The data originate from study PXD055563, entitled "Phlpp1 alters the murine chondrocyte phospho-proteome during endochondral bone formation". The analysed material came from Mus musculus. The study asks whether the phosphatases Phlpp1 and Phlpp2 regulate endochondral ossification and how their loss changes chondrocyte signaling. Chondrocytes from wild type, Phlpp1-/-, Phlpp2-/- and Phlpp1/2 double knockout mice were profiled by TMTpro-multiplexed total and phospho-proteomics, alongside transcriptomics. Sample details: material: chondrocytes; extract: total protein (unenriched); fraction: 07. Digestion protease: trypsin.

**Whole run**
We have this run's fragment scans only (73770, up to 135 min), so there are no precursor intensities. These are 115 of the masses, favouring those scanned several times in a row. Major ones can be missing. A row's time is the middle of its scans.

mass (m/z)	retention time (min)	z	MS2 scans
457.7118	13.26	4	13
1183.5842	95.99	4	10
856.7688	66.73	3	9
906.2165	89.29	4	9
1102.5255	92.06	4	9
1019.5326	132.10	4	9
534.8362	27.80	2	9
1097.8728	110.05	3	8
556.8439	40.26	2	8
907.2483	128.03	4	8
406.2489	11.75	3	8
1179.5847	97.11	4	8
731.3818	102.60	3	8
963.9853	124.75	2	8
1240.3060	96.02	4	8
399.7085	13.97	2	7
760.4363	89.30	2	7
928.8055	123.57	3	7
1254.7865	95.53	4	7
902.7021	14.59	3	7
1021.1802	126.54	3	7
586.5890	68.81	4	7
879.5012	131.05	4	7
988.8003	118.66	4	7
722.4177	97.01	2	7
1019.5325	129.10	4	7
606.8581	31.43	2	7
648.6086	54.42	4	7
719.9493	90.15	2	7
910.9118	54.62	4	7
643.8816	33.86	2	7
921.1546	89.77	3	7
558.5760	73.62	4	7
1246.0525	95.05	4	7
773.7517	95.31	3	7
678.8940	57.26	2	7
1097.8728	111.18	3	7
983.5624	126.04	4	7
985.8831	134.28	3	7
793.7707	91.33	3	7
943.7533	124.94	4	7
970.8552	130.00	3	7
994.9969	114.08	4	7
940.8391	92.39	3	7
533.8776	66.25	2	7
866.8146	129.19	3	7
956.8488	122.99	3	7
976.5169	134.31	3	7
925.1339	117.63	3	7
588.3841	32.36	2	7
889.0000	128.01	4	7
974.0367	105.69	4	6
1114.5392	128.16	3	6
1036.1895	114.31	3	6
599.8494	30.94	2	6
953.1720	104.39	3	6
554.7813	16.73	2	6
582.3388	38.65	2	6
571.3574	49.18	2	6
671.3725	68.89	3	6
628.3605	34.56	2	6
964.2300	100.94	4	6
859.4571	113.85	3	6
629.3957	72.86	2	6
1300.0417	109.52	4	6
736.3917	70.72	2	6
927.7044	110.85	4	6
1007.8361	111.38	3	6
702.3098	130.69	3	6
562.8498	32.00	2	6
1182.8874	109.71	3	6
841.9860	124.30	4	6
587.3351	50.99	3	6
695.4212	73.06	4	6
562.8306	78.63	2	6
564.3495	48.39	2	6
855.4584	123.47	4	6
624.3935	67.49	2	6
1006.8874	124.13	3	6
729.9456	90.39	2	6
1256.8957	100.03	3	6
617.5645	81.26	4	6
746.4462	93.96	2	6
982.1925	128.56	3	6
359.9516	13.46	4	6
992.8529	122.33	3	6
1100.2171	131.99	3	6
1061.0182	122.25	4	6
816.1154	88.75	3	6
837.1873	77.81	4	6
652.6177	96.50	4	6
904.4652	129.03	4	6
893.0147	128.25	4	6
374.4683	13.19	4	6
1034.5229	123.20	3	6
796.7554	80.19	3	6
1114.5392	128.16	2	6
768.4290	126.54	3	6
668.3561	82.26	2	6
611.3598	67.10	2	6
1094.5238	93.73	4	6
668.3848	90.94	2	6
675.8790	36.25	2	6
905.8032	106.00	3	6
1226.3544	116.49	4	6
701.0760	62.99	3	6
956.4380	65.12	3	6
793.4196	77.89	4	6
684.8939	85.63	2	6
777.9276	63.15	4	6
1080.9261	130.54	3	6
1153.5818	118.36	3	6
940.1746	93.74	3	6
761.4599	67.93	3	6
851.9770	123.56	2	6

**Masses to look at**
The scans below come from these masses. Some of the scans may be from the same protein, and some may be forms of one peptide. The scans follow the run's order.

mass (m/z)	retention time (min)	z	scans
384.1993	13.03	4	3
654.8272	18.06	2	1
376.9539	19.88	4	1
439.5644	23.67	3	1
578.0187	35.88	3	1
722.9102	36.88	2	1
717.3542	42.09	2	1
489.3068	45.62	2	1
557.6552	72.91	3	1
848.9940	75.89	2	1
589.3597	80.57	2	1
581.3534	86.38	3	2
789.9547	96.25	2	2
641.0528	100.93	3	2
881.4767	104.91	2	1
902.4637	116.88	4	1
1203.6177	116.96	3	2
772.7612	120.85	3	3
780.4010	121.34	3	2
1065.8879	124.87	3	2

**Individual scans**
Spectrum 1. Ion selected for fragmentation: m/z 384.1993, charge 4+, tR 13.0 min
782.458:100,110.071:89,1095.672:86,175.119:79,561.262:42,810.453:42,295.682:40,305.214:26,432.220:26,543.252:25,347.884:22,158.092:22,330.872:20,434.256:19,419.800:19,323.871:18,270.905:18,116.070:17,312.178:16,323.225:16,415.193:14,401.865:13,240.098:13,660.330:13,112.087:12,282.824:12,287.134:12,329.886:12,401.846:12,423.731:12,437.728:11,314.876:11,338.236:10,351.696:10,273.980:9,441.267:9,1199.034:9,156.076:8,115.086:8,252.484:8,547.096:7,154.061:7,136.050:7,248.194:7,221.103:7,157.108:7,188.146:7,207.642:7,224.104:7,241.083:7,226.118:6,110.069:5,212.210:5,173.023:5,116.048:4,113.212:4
Peak assignments: 110.071: imm. H | 112.087: imm. R-NH3 | 157.108: y1-H2O | 158.092: y1-NH3 | 175.119: y1 | 287.134: y2-NH3 | 295.682: b2++ | 305.214: intact tag | 415.193: y3-NH3 | 432.220: y3 | 434.256: b1 | 437.728: b4++ | 543.252: y4-H2O | 561.262: y4 | 660.330: y5 | 810.453: b4-CH4SO
Putative peptide: (+304.21)-ERM(+15.99)HVEQER
Confidence: near certain
Could also be: n/a

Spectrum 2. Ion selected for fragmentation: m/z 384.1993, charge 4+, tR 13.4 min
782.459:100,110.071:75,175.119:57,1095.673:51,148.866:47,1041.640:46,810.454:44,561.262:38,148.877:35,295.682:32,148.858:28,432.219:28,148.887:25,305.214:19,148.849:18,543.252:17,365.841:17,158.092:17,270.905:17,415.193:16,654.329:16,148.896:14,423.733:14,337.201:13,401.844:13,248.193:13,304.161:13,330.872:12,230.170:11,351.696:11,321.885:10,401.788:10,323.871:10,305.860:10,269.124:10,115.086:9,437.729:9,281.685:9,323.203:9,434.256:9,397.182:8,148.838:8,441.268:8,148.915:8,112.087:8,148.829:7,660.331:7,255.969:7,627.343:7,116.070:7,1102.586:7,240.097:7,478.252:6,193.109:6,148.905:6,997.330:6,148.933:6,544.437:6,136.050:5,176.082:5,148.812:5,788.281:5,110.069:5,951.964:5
The same precursor as scan 1 and at about the same time. Recurring here: that scan's b1, b2++, b4++, y1, y3, y4 and y5.
Peak assignments: 110.071: imm. H | 112.087: imm. R-NH3 | 158.092: y1-NH3 | 175.119: y1 | 295.682: b2++ | 304.161: y2 | 305.214: intact tag | 415.193: y3-NH3 | 432.219: y3 | 434.256: b1 | 437.729: b4++ | 543.252: y4-H2O | 561.262: y4 | 660.331: y5 | 810.454: b4-CH4SO
Putative peptide: (+304.21)-ERM(+15.99)HVEQER
Confidence: near certain
Could also be: n/a

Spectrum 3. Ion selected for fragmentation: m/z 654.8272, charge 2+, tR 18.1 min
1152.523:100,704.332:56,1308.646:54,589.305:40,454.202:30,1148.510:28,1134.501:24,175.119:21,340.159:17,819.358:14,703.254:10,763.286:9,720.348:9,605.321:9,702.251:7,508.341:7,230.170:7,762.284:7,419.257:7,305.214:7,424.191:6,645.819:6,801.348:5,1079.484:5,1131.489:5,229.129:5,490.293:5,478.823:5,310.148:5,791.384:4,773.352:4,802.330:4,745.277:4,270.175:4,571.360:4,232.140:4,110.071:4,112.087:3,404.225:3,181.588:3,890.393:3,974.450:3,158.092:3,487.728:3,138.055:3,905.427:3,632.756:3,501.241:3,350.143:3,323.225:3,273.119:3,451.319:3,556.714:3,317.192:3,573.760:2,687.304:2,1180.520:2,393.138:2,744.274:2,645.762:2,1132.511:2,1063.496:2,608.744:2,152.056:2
Peak assignments: 112.087: imm. R-NH3 | 158.092: y1-NH3 | 175.119: y1 | 229.129: y2-NH3 | 273.119: int. ANS | 305.214: intact tag | 317.192: y3 | 404.225: y4 | 419.257: b1 | 490.293: b2 | 501.241: y5-NH3 | 589.305: y6 | 605.321: b3 | 645.819: prec-H2O++ | 687.304: y7-NH3 | 704.332: y7 | 720.348: b4 | 791.384: b5 | 801.348: y8-H2O | 802.330: y8-NH3 | 819.358: y8 | 890.393: y9 | 905.427: b6 | 974.450: b7-H2O | 1063.496: b8 | 1308.646: prec
Putative peptide: (+304.21)-NAN(+0.98)DANSAAR
Confidence: near certain
Could also be: n/a

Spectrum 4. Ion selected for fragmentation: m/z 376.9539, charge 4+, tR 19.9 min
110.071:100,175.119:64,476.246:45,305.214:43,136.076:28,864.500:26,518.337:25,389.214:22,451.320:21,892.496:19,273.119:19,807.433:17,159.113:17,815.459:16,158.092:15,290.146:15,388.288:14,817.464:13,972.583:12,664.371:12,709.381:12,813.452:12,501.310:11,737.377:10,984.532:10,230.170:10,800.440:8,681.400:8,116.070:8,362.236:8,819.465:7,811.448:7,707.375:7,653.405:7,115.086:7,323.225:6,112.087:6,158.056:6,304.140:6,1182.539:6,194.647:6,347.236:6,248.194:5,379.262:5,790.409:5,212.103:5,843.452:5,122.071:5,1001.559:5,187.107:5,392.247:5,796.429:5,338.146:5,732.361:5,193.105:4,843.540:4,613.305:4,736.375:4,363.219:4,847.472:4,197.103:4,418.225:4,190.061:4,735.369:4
Peak assignments: 110.071: imm. H | 112.087: imm. R-NH3 | 136.076: imm. Y | 158.092: y1-NH3 | 159.113: int. SV-CO | 175.119: y1 | 187.107: int. SV | 212.103: int. PN | 273.119: y2-NH3 | 290.146: y2 | 305.214: intact tag | 362.236: b1 | 389.214: y3 | 476.246: y4 | 501.310: b2-NH3 | 518.337: b2 | 613.305: y5 | 653.405: a3 | 664.371: b3-NH3 | 681.400: b3 | 864.500: a5 | 892.496: b5
Putative peptide: (+304.21)-GRYPNHSVDR
Confidence: near certain
Could also be: n/a

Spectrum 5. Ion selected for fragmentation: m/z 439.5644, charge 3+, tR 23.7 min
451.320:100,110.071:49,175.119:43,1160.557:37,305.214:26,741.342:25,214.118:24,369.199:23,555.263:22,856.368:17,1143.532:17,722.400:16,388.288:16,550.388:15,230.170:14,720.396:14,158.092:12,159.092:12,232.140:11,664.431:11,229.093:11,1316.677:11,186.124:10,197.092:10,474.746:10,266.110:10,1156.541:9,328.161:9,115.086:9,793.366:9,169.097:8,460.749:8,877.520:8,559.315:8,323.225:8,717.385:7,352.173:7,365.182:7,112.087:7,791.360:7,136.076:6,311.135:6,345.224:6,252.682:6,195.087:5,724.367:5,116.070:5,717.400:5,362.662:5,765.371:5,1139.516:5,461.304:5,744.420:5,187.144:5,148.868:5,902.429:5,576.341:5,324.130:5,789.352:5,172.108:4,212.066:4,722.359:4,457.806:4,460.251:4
Peak assignments: 110.071: imm. H | 112.087: imm. R-NH3 | 158.092: y1-NH3 | 159.092: imm. W | 175.119: y1 | 232.140: y2 | 305.214: intact tag | 324.130: int. GEH | 352.173: y3-NH3 | 362.662: y6-NH3++ | 369.199: y3 | 474.746: b5++ | 555.263: y5 | 559.315: b2-NH3 | 576.341: b2 | 741.342: y6 | 856.368: y7 | 1316.677: prec
Putative peptide: (+304.21)-RDWGEHGR
Confidence: near certain
Could also be: n/a

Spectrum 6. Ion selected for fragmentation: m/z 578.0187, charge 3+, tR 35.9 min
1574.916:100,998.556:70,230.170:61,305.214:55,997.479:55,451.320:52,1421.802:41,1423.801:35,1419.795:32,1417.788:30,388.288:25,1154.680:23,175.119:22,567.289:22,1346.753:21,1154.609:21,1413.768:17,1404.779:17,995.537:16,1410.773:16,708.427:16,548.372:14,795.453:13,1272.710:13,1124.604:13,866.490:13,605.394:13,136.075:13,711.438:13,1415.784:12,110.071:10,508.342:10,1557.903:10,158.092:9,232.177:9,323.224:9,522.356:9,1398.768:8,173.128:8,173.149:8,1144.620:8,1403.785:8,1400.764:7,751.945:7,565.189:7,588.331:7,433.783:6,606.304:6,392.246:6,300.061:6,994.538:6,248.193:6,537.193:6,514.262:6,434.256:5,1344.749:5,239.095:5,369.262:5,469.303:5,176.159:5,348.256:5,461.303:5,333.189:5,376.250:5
Peak assignments: 305.214: intact tag | 369.262: b1++ | 433.783: b2++ | 451.320: y1 | 469.303: b3++ | 708.427: y3 | 795.453: y4 | 866.490: y5 | 995.537: y6
Putative peptide: (+304.21)-K(+304.21)EASEQK(+304.21)
Confidence: very likely
Could also be: n/a

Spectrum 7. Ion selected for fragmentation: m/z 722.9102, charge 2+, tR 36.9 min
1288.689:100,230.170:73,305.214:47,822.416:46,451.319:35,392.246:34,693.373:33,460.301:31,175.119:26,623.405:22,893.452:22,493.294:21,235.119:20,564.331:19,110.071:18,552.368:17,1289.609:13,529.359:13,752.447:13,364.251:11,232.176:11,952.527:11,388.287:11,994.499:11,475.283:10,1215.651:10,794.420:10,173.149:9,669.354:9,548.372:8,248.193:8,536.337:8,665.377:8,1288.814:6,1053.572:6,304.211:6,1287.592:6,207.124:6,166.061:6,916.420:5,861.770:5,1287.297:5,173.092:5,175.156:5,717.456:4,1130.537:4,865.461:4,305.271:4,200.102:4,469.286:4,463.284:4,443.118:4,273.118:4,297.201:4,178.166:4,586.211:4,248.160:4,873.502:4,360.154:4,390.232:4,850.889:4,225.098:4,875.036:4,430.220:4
Peak assignments: 305.214: intact tag | 364.251: a1 | 392.246: b1 | 451.319: y1 | 475.283: b2-H2O | 493.294: b2 | 536.337: a3 | 552.368: y2 | 564.331: b3 | 623.405: y3 | 665.377: a4 | 693.373: b4 | 752.447: y4 | 794.420: a5 | 822.416: b5 | 865.461: a6 | 893.452: b6 | 952.527: y6 | 994.499: b7 | 1053.572: y7
Putative peptide: (+304.21)-STAEEATK(+304.21)
Confidence: near certain
Could also be: n/a

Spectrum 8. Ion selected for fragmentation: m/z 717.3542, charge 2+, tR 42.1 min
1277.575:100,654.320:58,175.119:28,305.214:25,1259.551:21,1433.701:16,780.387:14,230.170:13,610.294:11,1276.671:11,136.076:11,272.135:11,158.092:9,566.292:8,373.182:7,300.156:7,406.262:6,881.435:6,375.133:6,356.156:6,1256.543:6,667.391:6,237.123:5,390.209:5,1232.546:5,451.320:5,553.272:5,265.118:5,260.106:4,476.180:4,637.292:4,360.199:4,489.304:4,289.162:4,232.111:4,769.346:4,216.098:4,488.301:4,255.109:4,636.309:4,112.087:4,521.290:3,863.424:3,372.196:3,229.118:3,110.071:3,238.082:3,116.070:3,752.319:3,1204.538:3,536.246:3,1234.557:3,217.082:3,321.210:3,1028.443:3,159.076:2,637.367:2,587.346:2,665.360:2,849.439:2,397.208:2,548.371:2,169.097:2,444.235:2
Peak assignments: 112.087: imm. R-NH3 | 136.076: imm. Y | 158.092: y1-NH3 | 175.119: y1 | 272.135: y2-NH3 | 289.162: y2 | 305.214: intact tag | 372.196: y3-H2O | 373.182: y3-NH3 | 375.133: int. C(+57.02)VD | 390.209: y3 | 406.262: b1 | 476.180: int. C(+57.02)VDT | 536.246: y4-NH3 | 553.272: y4 | 566.292: b2 | 636.309: y5-H2O | 637.292: y5-NH3 | 637.367: a3 | 654.320: y5 | 665.360: b3 | 752.319: y6-NH3 | 769.346: y6 | 780.387: b4 | 863.424: b5-H2O | 881.435: b5 | 1028.443: y8 | 1433.701: prec
Putative peptide: (+304.21)-TC(+57.02)VDTYTNR
Confidence: near certain
Could also be: n/a

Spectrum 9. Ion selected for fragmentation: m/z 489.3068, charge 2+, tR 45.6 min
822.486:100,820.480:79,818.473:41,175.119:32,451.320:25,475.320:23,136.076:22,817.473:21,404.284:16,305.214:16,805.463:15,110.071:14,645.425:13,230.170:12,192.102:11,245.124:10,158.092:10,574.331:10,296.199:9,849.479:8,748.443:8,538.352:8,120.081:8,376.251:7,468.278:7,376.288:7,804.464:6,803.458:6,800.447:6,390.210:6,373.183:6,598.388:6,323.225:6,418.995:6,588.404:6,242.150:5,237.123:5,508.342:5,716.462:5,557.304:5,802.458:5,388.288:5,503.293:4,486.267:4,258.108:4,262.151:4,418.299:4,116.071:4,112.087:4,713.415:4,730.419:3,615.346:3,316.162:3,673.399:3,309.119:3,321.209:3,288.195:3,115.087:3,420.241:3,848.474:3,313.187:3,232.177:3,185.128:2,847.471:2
Peak assignments: 112.087: imm. R-NH3 | 158.092: y1-NH3 | 175.119: y1 | 242.150: int. AIG | 245.124: y2-NH3 | 262.151: y2 | 305.214: intact tag | 313.187: int. AIGA | 316.162: y3-NH3 | 373.183: y4-NH3 | 376.288: a1 | 390.210: y4 | 404.284: b1 | 475.320: b2 | 486.267: y5-NH3 | 503.293: y5 | 557.304: y6-NH3 | 574.331: y6 | 588.404: b3 | 645.425: b4 | 716.462: b5
Putative peptide: (+304.21)-VAIGASR
Confidence: near certain
Could also be: n/a

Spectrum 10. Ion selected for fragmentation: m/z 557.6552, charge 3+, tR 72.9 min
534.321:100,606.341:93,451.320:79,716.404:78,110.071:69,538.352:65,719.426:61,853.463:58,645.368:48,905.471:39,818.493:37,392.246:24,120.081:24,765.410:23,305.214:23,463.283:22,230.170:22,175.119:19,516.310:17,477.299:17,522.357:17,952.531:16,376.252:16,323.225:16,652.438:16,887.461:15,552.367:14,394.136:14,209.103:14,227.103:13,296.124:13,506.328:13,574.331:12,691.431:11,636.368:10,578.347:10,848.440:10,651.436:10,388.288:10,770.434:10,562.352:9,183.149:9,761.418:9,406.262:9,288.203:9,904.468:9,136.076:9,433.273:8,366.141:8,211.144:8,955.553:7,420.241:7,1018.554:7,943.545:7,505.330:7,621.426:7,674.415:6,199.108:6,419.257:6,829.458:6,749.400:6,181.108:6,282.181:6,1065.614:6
Peak assignments: 110.071: imm. H | 175.119: y1 | 181.108: int. HA-CO | 209.103: int. HA | 288.203: y2 | 305.214: intact tag | 406.262: b1 | 477.299: b2 | 574.331: y5 | 578.347: a3 | 606.341: b3 | 645.368: y6 | 691.431: a4 | 716.404: y7 | 719.426: b4 | 818.493: b5 | 853.463: y8 | 952.531: y9 | 955.553: b6 | 1065.614: y10
Putative peptide: (+304.21)-TAEIVHAATANLR
Confidence: near certain
Could also be: n/a

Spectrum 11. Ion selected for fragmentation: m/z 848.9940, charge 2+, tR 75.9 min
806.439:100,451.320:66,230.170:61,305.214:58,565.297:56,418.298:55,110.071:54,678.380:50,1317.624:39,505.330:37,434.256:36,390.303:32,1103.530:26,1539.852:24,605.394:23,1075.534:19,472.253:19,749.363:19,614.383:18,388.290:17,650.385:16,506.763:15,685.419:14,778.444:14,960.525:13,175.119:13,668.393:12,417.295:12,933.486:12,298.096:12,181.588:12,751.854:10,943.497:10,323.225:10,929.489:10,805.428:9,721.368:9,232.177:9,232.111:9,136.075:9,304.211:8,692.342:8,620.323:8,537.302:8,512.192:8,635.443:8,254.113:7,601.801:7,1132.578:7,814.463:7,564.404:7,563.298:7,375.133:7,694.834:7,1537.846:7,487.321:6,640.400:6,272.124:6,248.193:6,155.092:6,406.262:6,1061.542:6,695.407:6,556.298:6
Peak assignments: 305.214: intact tag | 406.262: a1 | 434.256: b1 | 451.320: y1 | 563.298: b2 | 564.404: y2 | 635.443: y3 | 692.342: b3 | 805.428: b4 | 806.439: b4 isotope | 933.486: b5 | 1061.542: b6 | 1132.578: b7
Putative peptide: (+304.21)-EEELQQALK(+304.21) as its M+1 isotope
Confidence: very likely
Could also be: n/a

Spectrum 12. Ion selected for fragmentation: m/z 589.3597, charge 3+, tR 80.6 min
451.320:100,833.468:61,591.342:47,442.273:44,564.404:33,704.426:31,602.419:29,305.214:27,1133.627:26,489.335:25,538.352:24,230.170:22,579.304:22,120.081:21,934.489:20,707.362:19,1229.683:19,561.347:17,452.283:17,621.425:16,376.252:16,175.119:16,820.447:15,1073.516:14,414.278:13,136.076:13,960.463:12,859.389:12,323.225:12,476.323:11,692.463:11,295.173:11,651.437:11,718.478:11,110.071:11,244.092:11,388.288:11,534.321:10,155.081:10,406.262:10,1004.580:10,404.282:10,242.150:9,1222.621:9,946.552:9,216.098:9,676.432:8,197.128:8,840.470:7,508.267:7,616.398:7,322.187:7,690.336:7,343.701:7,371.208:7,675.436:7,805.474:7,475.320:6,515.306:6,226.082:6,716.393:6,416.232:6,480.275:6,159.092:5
Peak assignments: 305.214: intact tag | 406.262: b1 | 451.320: y1 | 534.321: b2 | 564.404: y2 | 591.342: b3 | 675.436: y3-NH3 | 676.432: a4 | 692.463: y3 | 704.426: b4 | 805.474: a5 | 833.468: b5 | 946.552: b6
Putative peptide: (+304.21)-TQGLELQQIK(+304.21)
Confidence: near certain
Could also be: n/a

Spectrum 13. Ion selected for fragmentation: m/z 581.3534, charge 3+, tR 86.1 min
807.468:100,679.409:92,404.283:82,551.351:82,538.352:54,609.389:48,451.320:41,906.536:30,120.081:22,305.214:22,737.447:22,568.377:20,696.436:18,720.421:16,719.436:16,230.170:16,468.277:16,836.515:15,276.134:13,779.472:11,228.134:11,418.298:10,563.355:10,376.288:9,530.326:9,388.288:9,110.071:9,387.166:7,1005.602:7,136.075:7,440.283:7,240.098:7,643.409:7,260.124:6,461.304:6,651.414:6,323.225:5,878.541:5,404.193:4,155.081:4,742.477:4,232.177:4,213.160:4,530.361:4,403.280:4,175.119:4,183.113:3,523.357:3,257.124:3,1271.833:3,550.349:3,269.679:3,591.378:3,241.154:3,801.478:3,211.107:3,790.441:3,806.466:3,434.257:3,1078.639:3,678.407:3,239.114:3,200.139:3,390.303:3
Peak assignments: 120.081: imm. F | 200.139: int. QV-CO | 228.134: int. QV | 257.124: int. QQ | 269.679: y2++ | 276.134: int. FQ | 305.214: intact tag | 376.288: a1 | 404.193: int. FQQ | 404.283: b1 | 451.320: y1 | 523.357: a2 | 538.352: y2 | 551.351: b2 | 591.378: y3-H2O | 609.389: y3 | 651.414: a3 | 679.409: b3 | 719.436: y4-H2O | 720.421: y4-NH3 | 737.447: y4 | 779.472: a4 | 790.441: b4-NH3 | 807.468: b4 | 836.515: y5 | 878.541: a5 | 906.536: b5 | 1005.602: b6
Putative peptide: (+304.21)-VFQQVVQASK(+304.21)
Confidence: near certain
Could also be: n/a

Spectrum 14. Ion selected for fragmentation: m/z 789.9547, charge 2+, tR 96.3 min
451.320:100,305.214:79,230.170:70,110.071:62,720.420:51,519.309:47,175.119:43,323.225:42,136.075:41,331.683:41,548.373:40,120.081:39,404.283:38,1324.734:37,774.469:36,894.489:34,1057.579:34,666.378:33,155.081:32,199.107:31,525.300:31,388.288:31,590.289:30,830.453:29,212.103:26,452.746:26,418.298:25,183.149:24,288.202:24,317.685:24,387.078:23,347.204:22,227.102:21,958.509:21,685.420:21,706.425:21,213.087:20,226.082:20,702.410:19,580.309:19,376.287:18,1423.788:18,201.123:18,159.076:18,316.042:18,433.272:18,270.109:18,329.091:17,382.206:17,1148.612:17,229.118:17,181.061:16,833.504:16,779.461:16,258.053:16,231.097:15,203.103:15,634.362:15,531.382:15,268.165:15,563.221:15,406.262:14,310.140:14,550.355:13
Peak assignments: 120.081: imm. F | 136.075: imm. Y | 305.214: intact tag | 376.287: a1 | 404.283: b1 | 451.320: y1 | 519.309: b2 | 666.378: b3 | 685.420: y3 | 779.461: b4 | 894.489: b5
Putative peptide: (+304.21)-VDFIDAYK(+304.21)
Confidence: near certain
Could also be: n/a

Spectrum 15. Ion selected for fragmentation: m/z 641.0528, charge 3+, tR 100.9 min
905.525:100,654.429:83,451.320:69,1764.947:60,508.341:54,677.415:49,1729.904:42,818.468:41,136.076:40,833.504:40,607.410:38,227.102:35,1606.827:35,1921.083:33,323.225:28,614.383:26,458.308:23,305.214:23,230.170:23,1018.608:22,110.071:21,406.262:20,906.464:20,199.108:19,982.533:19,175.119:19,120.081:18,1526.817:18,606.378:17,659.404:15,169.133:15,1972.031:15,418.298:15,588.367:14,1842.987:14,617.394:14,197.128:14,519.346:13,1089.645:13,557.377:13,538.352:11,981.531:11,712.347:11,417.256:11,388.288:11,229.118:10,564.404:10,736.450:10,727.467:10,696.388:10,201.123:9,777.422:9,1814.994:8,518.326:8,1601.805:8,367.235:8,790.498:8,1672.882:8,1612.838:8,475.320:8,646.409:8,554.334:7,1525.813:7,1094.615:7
Peak assignments: 136.076: imm. Y | 305.214: intact tag | 451.320: y1 | 518.326: b2 | 614.383: y2 | 617.394: b3 | 727.467: y3 | 818.468: b6 | 981.531: b7 | 982.533: b7 isotope | 1094.615: b8
Putative peptide: (+304.21)-NVVSGGYLVLYK(+304.21) as its M+1 isotope
Confidence: near certain
Could also be: n/a

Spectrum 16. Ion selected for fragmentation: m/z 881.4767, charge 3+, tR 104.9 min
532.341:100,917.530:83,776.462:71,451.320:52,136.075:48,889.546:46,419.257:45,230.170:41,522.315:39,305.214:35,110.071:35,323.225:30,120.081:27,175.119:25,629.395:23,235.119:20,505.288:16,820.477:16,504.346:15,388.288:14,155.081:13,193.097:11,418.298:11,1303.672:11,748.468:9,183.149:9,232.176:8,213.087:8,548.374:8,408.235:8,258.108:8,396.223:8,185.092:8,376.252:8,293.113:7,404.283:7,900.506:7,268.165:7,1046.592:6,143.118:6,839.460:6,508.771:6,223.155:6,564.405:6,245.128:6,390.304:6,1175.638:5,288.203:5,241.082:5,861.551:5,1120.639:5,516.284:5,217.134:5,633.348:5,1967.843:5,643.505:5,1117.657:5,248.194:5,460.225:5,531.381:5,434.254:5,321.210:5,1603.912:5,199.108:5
Peak assignments: 110.071: imm. H | 120.081: imm. F | 136.075: imm. Y | 155.081: int. PG | 175.119: y1 | 217.134: int. PF-CO | 235.119: int. PH | 245.128: int. PF | 258.108: int. EQ | 268.165: int. PGL | 288.203: y2 | 293.113: int. YE | 305.214: intact tag | 396.223: int. QPGL | 408.235: y3-NH3 | 419.257: b1 | 504.346: a2 | 505.288: y4-NH3 | 522.315: y4 | 532.341: b2 | 629.395: b3 | 633.348: y5-NH3 | 748.468: a4 | 776.462: b4 | 820.477: y7 | 861.551: a5 | 889.546: b5 | 900.506: y8-NH3 | 917.530: y8 | 1117.657: b7 | 1303.672: y11
Putative peptide: (+304.21)-NLPFLIDGYEEQPGLQPHIR as its M+2 isotope
Confidence: near certain
Could also be: n/a

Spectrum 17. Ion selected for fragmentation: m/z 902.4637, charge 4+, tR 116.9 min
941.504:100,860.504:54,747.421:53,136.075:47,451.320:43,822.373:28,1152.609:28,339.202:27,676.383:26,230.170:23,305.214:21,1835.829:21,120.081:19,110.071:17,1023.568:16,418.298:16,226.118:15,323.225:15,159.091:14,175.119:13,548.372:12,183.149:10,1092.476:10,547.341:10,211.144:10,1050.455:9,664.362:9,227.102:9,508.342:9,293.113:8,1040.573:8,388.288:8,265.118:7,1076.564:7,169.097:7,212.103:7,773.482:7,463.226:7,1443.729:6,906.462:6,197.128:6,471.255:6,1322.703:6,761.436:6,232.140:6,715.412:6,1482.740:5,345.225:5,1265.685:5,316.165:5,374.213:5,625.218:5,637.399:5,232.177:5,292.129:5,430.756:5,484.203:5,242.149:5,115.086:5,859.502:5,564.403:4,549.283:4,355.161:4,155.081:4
Peak assignments: 136.075: imm. Y | 155.081: int. GP | 175.119: y1 | 183.149: int. PL-CO | 197.128: int. VP | 211.144: int. PL | 226.118: int. QP | 227.102: int. PE | 232.140: y2 | 242.149: int. LQ | 265.118: int. YE-CO | 292.129: int. YQ | 293.113: int. YE | 305.214: intact tag | 339.202: int. QPL | 345.225: y3 | 355.161: int. PEQ | 418.298: b1 | 471.255: y8++ | 484.203: int. PEQE | 547.341: b2 | 676.383: b3 | 715.412: y6 | 747.421: b4 | 860.504: b5 | 941.504: y8 | 1023.568: b6 | 1040.573: y9 | 1152.609: b7 | 1265.685: y11 | 1322.703: y12 | 1443.729: b9 | 1482.740: y13
Putative peptide: (+304.21)-LEEALYEYQPLQIETC(+57.02)GPQVPEQELLGR
Confidence: near certain
Could also be: n/a

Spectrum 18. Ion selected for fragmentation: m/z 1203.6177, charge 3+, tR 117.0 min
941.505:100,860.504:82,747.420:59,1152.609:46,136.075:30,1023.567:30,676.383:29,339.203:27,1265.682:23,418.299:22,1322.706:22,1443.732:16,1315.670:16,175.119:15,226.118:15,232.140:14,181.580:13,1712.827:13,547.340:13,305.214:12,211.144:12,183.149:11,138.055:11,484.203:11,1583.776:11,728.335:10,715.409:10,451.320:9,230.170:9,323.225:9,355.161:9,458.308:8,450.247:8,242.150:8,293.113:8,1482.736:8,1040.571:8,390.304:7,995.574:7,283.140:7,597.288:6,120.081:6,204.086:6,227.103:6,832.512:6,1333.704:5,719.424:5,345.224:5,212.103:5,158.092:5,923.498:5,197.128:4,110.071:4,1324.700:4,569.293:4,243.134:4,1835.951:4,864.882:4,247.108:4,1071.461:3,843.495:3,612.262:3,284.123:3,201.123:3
Peak assignments: 136.075: imm. Y | 158.092: y1-NH3 | 175.119: y1 | 183.149: int. PL-CO | 197.128: int. VP | 211.144: int. PL | 226.118: int. QP | 227.103: int. PE | 232.140: y2 | 242.150: int. LQ | 243.134: int. IE | 283.140: int. GPQ | 293.113: int. YE | 305.214: intact tag | 339.203: int. QPL | 345.224: y3 | 355.161: int. PEQ | 390.304: a1 | 418.299: b1 | 458.308: y4 | 484.203: int. PEQE | 547.340: b2 | 597.288: int. PEQEL | 676.383: b3 | 715.409: y6 | 719.424: a4 | 747.420: b4 | 832.512: a5 | 860.504: b5 | 923.498: y8-H2O | 941.505: y8 | 995.574: a6 | 1023.567: b6 | 1040.571: y9 | 1152.609: b7 | 1265.682: y11 | 1315.670: b8 | 1322.706: y12 | 1443.732: b9 | 1482.736: y13 | 1583.776: y14 | 1712.827: y15
Putative peptide: (+304.21)-LEEALYEYQPLQIETC(+57.02)GPQVPEQELLGR as its M+2 isotope
Confidence: near certain
Could also be: n/a

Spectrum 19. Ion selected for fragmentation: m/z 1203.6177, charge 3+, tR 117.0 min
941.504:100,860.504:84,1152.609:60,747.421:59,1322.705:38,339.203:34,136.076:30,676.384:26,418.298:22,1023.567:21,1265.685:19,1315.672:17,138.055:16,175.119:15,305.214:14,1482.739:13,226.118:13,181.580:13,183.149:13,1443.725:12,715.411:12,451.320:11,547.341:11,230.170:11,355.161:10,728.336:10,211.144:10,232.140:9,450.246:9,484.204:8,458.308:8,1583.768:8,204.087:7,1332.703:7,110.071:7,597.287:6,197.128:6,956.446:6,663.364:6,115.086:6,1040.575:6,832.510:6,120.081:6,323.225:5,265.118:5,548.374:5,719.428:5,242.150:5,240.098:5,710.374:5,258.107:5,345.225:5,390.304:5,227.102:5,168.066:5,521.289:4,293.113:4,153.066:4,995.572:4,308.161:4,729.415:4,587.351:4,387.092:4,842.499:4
Peak assignments: 136.076: imm. Y | 175.119: y1 | 183.149: int. PL-CO | 197.128: int. VP | 211.144: int. PL | 226.118: int. QP | 227.102: int. PE | 232.140: y2 | 240.098: int. EQ-H2O | 242.150: int. LQ | 258.107: int. EQ | 265.118: int. YE-CO | 293.113: int. YE | 305.214: intact tag | 339.203: int. QPL | 345.225: y3 | 355.161: int. PEQ | 390.304: a1 | 418.298: b1 | 458.308: y4 | 484.204: int. PEQE | 547.341: b2 | 587.351: y5 | 597.287: int. PEQEL | 676.384: b3 | 710.374: int. PEQELL | 715.411: y6 | 719.428: a4 | 729.415: b4-H2O | 747.421: b4 | 832.510: a5 | 842.499: b5-H2O | 860.504: b5 | 941.504: y8 | 995.572: a6 | 1023.567: b6 | 1040.575: y9 | 1152.609: b7 | 1265.685: y11 | 1315.672: b8 | 1322.705: y12 | 1443.725: b9 | 1482.739: y13
Putative peptide: (+304.21)-LEEALYEYQPLQIETC(+57.02)GPQVPEQELLGR as its M+2 isotope
Confidence: near certain
Could also be: n/a

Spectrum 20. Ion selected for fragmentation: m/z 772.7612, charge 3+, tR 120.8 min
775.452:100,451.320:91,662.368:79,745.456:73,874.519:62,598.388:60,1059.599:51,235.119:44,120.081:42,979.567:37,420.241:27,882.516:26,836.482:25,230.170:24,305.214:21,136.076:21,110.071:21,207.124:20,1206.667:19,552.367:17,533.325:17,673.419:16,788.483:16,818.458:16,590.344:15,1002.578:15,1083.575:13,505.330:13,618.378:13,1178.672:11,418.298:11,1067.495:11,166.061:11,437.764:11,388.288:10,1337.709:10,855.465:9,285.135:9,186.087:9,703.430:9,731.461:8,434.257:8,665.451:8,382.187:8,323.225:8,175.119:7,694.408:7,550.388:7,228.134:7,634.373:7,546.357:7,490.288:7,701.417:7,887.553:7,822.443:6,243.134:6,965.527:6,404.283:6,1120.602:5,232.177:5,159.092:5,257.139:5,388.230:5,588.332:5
Peak assignments: 110.071: imm. H | 120.081: imm. F | 186.087: int. QG | 207.124: int. PH-CO | 228.134: int. VQ | 235.119: int. PH | 243.134: int. LE | 257.139: int. HF-CO | 285.135: int. HF | 305.214: intact tag | 382.187: int. PHF | 420.241: b1 | 451.320: y1 | 490.288: y5++ | 505.330: a2 | 533.325: b2 | 598.388: y2 | 634.373: a3 | 662.368: b3 | 745.456: y3 | 775.452: b4 | 874.519: b5 | 882.516: y4 | 979.567: y5 | 1002.578: b6 | 1059.599: b7 | 1178.672: a8 | 1206.667: b8 | 1337.709: b9
Putative peptide: (+304.21)-DLELVQGFMPHFFK(+304.21)
Confidence: near certain
Could also be: n/a

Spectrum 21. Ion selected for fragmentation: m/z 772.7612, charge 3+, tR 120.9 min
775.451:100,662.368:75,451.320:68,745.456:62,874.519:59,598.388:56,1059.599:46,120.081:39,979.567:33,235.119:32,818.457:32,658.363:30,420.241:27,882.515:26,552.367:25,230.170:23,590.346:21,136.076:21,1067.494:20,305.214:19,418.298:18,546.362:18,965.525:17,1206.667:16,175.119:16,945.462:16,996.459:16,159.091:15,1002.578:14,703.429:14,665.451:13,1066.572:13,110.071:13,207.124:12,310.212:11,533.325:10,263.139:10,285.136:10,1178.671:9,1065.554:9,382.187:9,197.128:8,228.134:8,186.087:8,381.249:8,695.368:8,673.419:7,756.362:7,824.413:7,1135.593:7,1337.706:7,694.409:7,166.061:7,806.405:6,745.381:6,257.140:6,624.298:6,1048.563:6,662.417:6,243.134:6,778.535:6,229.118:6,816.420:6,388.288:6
Same precursor as scan 20 and at about the same time. Shared peaks include scan 20's b7, b8, b9, y1, y2, y3, y4 and y5.
Peak assignments: 110.071: imm. H | 120.081: imm. F | 186.087: int. QG | 207.124: int. PH-CO | 228.134: int. VQ | 235.119: int. PH | 243.134: int. LE | 257.140: int. HF-CO | 285.136: int. HF | 305.214: intact tag | 382.187: int. PHF | 420.241: b1 | 451.320: y1 | 533.325: b2 | 598.388: y2 | 662.368: b3 | 745.456: y3 | 775.451: b4 | 874.519: b5 | 882.515: y4 | 979.567: y5 | 1002.578: b6 | 1059.599: b7 | 1178.671: a8 | 1206.667: b8 | 1337.706: b9
Putative peptide: (+304.21)-DLELVQGFMPHFFK(+304.21)
Confidence: near certain
Could also be: n/a

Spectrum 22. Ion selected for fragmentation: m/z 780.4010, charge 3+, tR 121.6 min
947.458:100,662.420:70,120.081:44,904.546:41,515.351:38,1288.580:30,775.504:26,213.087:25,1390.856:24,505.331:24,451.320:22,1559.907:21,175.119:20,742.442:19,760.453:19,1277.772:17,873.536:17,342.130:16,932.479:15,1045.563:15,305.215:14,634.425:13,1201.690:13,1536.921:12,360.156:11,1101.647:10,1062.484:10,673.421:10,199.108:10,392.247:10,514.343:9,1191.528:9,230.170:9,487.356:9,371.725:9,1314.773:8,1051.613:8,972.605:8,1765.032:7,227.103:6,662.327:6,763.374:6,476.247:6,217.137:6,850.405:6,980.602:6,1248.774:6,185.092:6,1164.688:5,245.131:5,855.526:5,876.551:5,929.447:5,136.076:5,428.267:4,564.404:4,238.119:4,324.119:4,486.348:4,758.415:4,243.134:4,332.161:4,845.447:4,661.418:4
Peak assignments: 120.081: imm. F | 175.119: y1 | 185.092: int. PS | 199.108: int. PE-CO | 213.087: int. DP | 227.103: int. PE | 243.134: int. LE | 305.215: intact tag | 324.119: int. PED-H2O | 342.130: int. PED | 476.247: y4 | 487.356: a2 | 515.351: b2 | 634.425: a3 | 662.327: y5 | 662.420: b3 | 763.374: y6 | 775.504: b4 | 850.405: y7 | 876.551: a5 | 904.546: b5 | 929.447: y8-H2O | 947.458: y8 | 1051.613: b6 | 1062.484: y9 | 1191.528: y10 | 1288.580: y11
Putative peptide: (+304.21)-PLFLEFPEDPSTWSVDR
Confidence: near certain
Could also be: n/a

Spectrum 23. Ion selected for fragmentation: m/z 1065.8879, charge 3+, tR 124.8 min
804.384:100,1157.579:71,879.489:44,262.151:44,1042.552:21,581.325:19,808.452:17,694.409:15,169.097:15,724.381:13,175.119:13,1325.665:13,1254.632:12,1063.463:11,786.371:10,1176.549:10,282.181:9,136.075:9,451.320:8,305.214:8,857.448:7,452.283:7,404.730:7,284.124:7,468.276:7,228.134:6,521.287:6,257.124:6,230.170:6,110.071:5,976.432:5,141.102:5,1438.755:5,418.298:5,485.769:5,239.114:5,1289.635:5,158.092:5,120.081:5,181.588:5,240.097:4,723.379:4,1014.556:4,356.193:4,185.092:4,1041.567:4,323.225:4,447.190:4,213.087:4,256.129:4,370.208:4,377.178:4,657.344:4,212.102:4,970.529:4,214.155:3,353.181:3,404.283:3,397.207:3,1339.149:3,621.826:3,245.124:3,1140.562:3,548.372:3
Peak assignments: 120.081: imm. F | 136.075: imm. Y | 141.102: int. PA-CO | 158.092: y1-NH3 | 169.097: int. PA | 175.119: y1 | 185.092: int. PS | 213.087: int. DP | 228.134: int. IN | 245.124: y2-NH3 | 257.124: int. QQ | 262.151: y2 | 282.181: int. PAI | 284.124: int. DPA | 305.214: intact tag | 356.193: int. VQQ | 370.208: int. QQL | 377.178: y3 | 397.207: int. DPAI | 447.190: int. AYDP | 452.283: b1 | 581.325: b2 | 694.409: b3 | 786.371: y8-H2O | 804.384: y8 | 808.452: b4 | 879.489: b5 | 976.432: y10 | 1014.556: a6 | 1042.552: b6 | 1063.463: y11 | 1140.562: b7-NH3 | 1157.579: b7 | 1176.549: y12 | 1254.632: b8 | 1289.635: y13 | 1325.665: b9 | 1438.755: b10
Putative peptide: (+304.21)-FEINAYDPAIVQQLILSGDPSSGVDSR
Confidence: near certain
Could also be: n/a

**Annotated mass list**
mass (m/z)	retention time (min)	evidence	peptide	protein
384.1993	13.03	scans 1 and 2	(+304.21)-ERM(+15.99)HVEQER	Safb
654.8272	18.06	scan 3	(+304.21)-NAN(+0.98)DANSAAR	Birc6
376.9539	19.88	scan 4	(+304.21)-GRYPNHSVDR	Safb
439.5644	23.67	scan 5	(+304.21)-RDWGEHGR	Safb
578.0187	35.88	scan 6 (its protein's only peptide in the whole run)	(+304.21)-K(+304.21)EASEQK(+304.21)	Pole3 (rests on one peptide)
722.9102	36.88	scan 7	(+304.21)-STAEEATK(+304.21)	Safb
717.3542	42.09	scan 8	(+304.21)-TC(+57.02)VDTYTNR	Birc6
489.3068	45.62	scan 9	(+304.21)-VAIGASR	Birc6
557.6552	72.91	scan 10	(+304.21)-TAEIVHAATANLR	Birc6
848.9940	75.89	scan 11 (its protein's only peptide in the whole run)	(+304.21)-EEELQQALK(+304.21) as its M+1 isotope	Mnat1 (rests on one peptide)
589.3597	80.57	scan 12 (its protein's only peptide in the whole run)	(+304.21)-TQGLELQQIK(+304.21)	Pxk (rests on one peptide)
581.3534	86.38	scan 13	(+304.21)-VFQQVVQASK(+304.21)	Serpine1
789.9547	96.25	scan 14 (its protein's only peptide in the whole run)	(+304.21)-VDFIDAYK(+304.21)	Ttc13 (rests on one peptide)
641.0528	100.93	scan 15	(+304.21)-NVVSGGYLVLYK(+304.21) as its M+1 isotope	Birc6
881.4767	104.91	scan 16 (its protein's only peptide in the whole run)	(+304.21)-NLPFLIDGYEEQPGLQPHIR as its M+2 isotope	Ttc13 (rests on one peptide)
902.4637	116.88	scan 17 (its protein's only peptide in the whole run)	(+304.21)-LEEALYEYQPLQIETC(+57.02)GPQVPEQELLGR	Mnat1 (rests on one peptide)
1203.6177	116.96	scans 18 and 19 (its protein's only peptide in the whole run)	(+304.21)-LEEALYEYQPLQIETC(+57.02)GPQVPEQELLGR as its M+2 isotope	Mnat1 (rests on one peptide)
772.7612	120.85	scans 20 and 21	(+304.21)-DLELVQGFMPHFFK(+304.21)	Serpine1
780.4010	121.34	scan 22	(+304.21)-PLFLEFPEDPSTWSVDR	Gaa
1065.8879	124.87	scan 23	(+304.21)-FEINAYDPAIVQQLILSGDPSSGVDSR	Birc6

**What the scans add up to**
- Scans 1, 2, 4, 5 and 7: 4 peptides of Scaffold attachment factor B1 (Safb, D3YXK2). These scans cover residues 477-484, 693-701, 777-786 and 840-847 of its 937 residues.
- Scans 3, 8, 9, 10, 15 and 23: 6 peptides of Dual E2 ubiquitin-conjugating enzyme/E3 ubiquitin-protein ligase BIRC6 (Birc6, O88738). These scans cover residues 427-453, 822-833, 2010-2016, 4467-4475, 4509-4521 and 4590-4599 of its 4882 residues.
- Scans 11, 17, 18 and 19: 2 peptides of CDK-activating kinase assembly factor MAT1 (Mnat1, P51949). These scans cover residues 168-176 and 241-268 of its 309 residues.
- Scans 13, 20 and 21: 2 peptides of Plasminogen activator inhibitor 1 (Serpine1, P22777). These scans cover residues 42-51 and 125-138 of its 402 residues.
- Scans 14 and 16: 2 peptides of Tetratricopeptide repeat domain 13 (Ttc13, A0A1L1SSC7). These scans cover residues 299-306 and 452-471 of its 844 residues.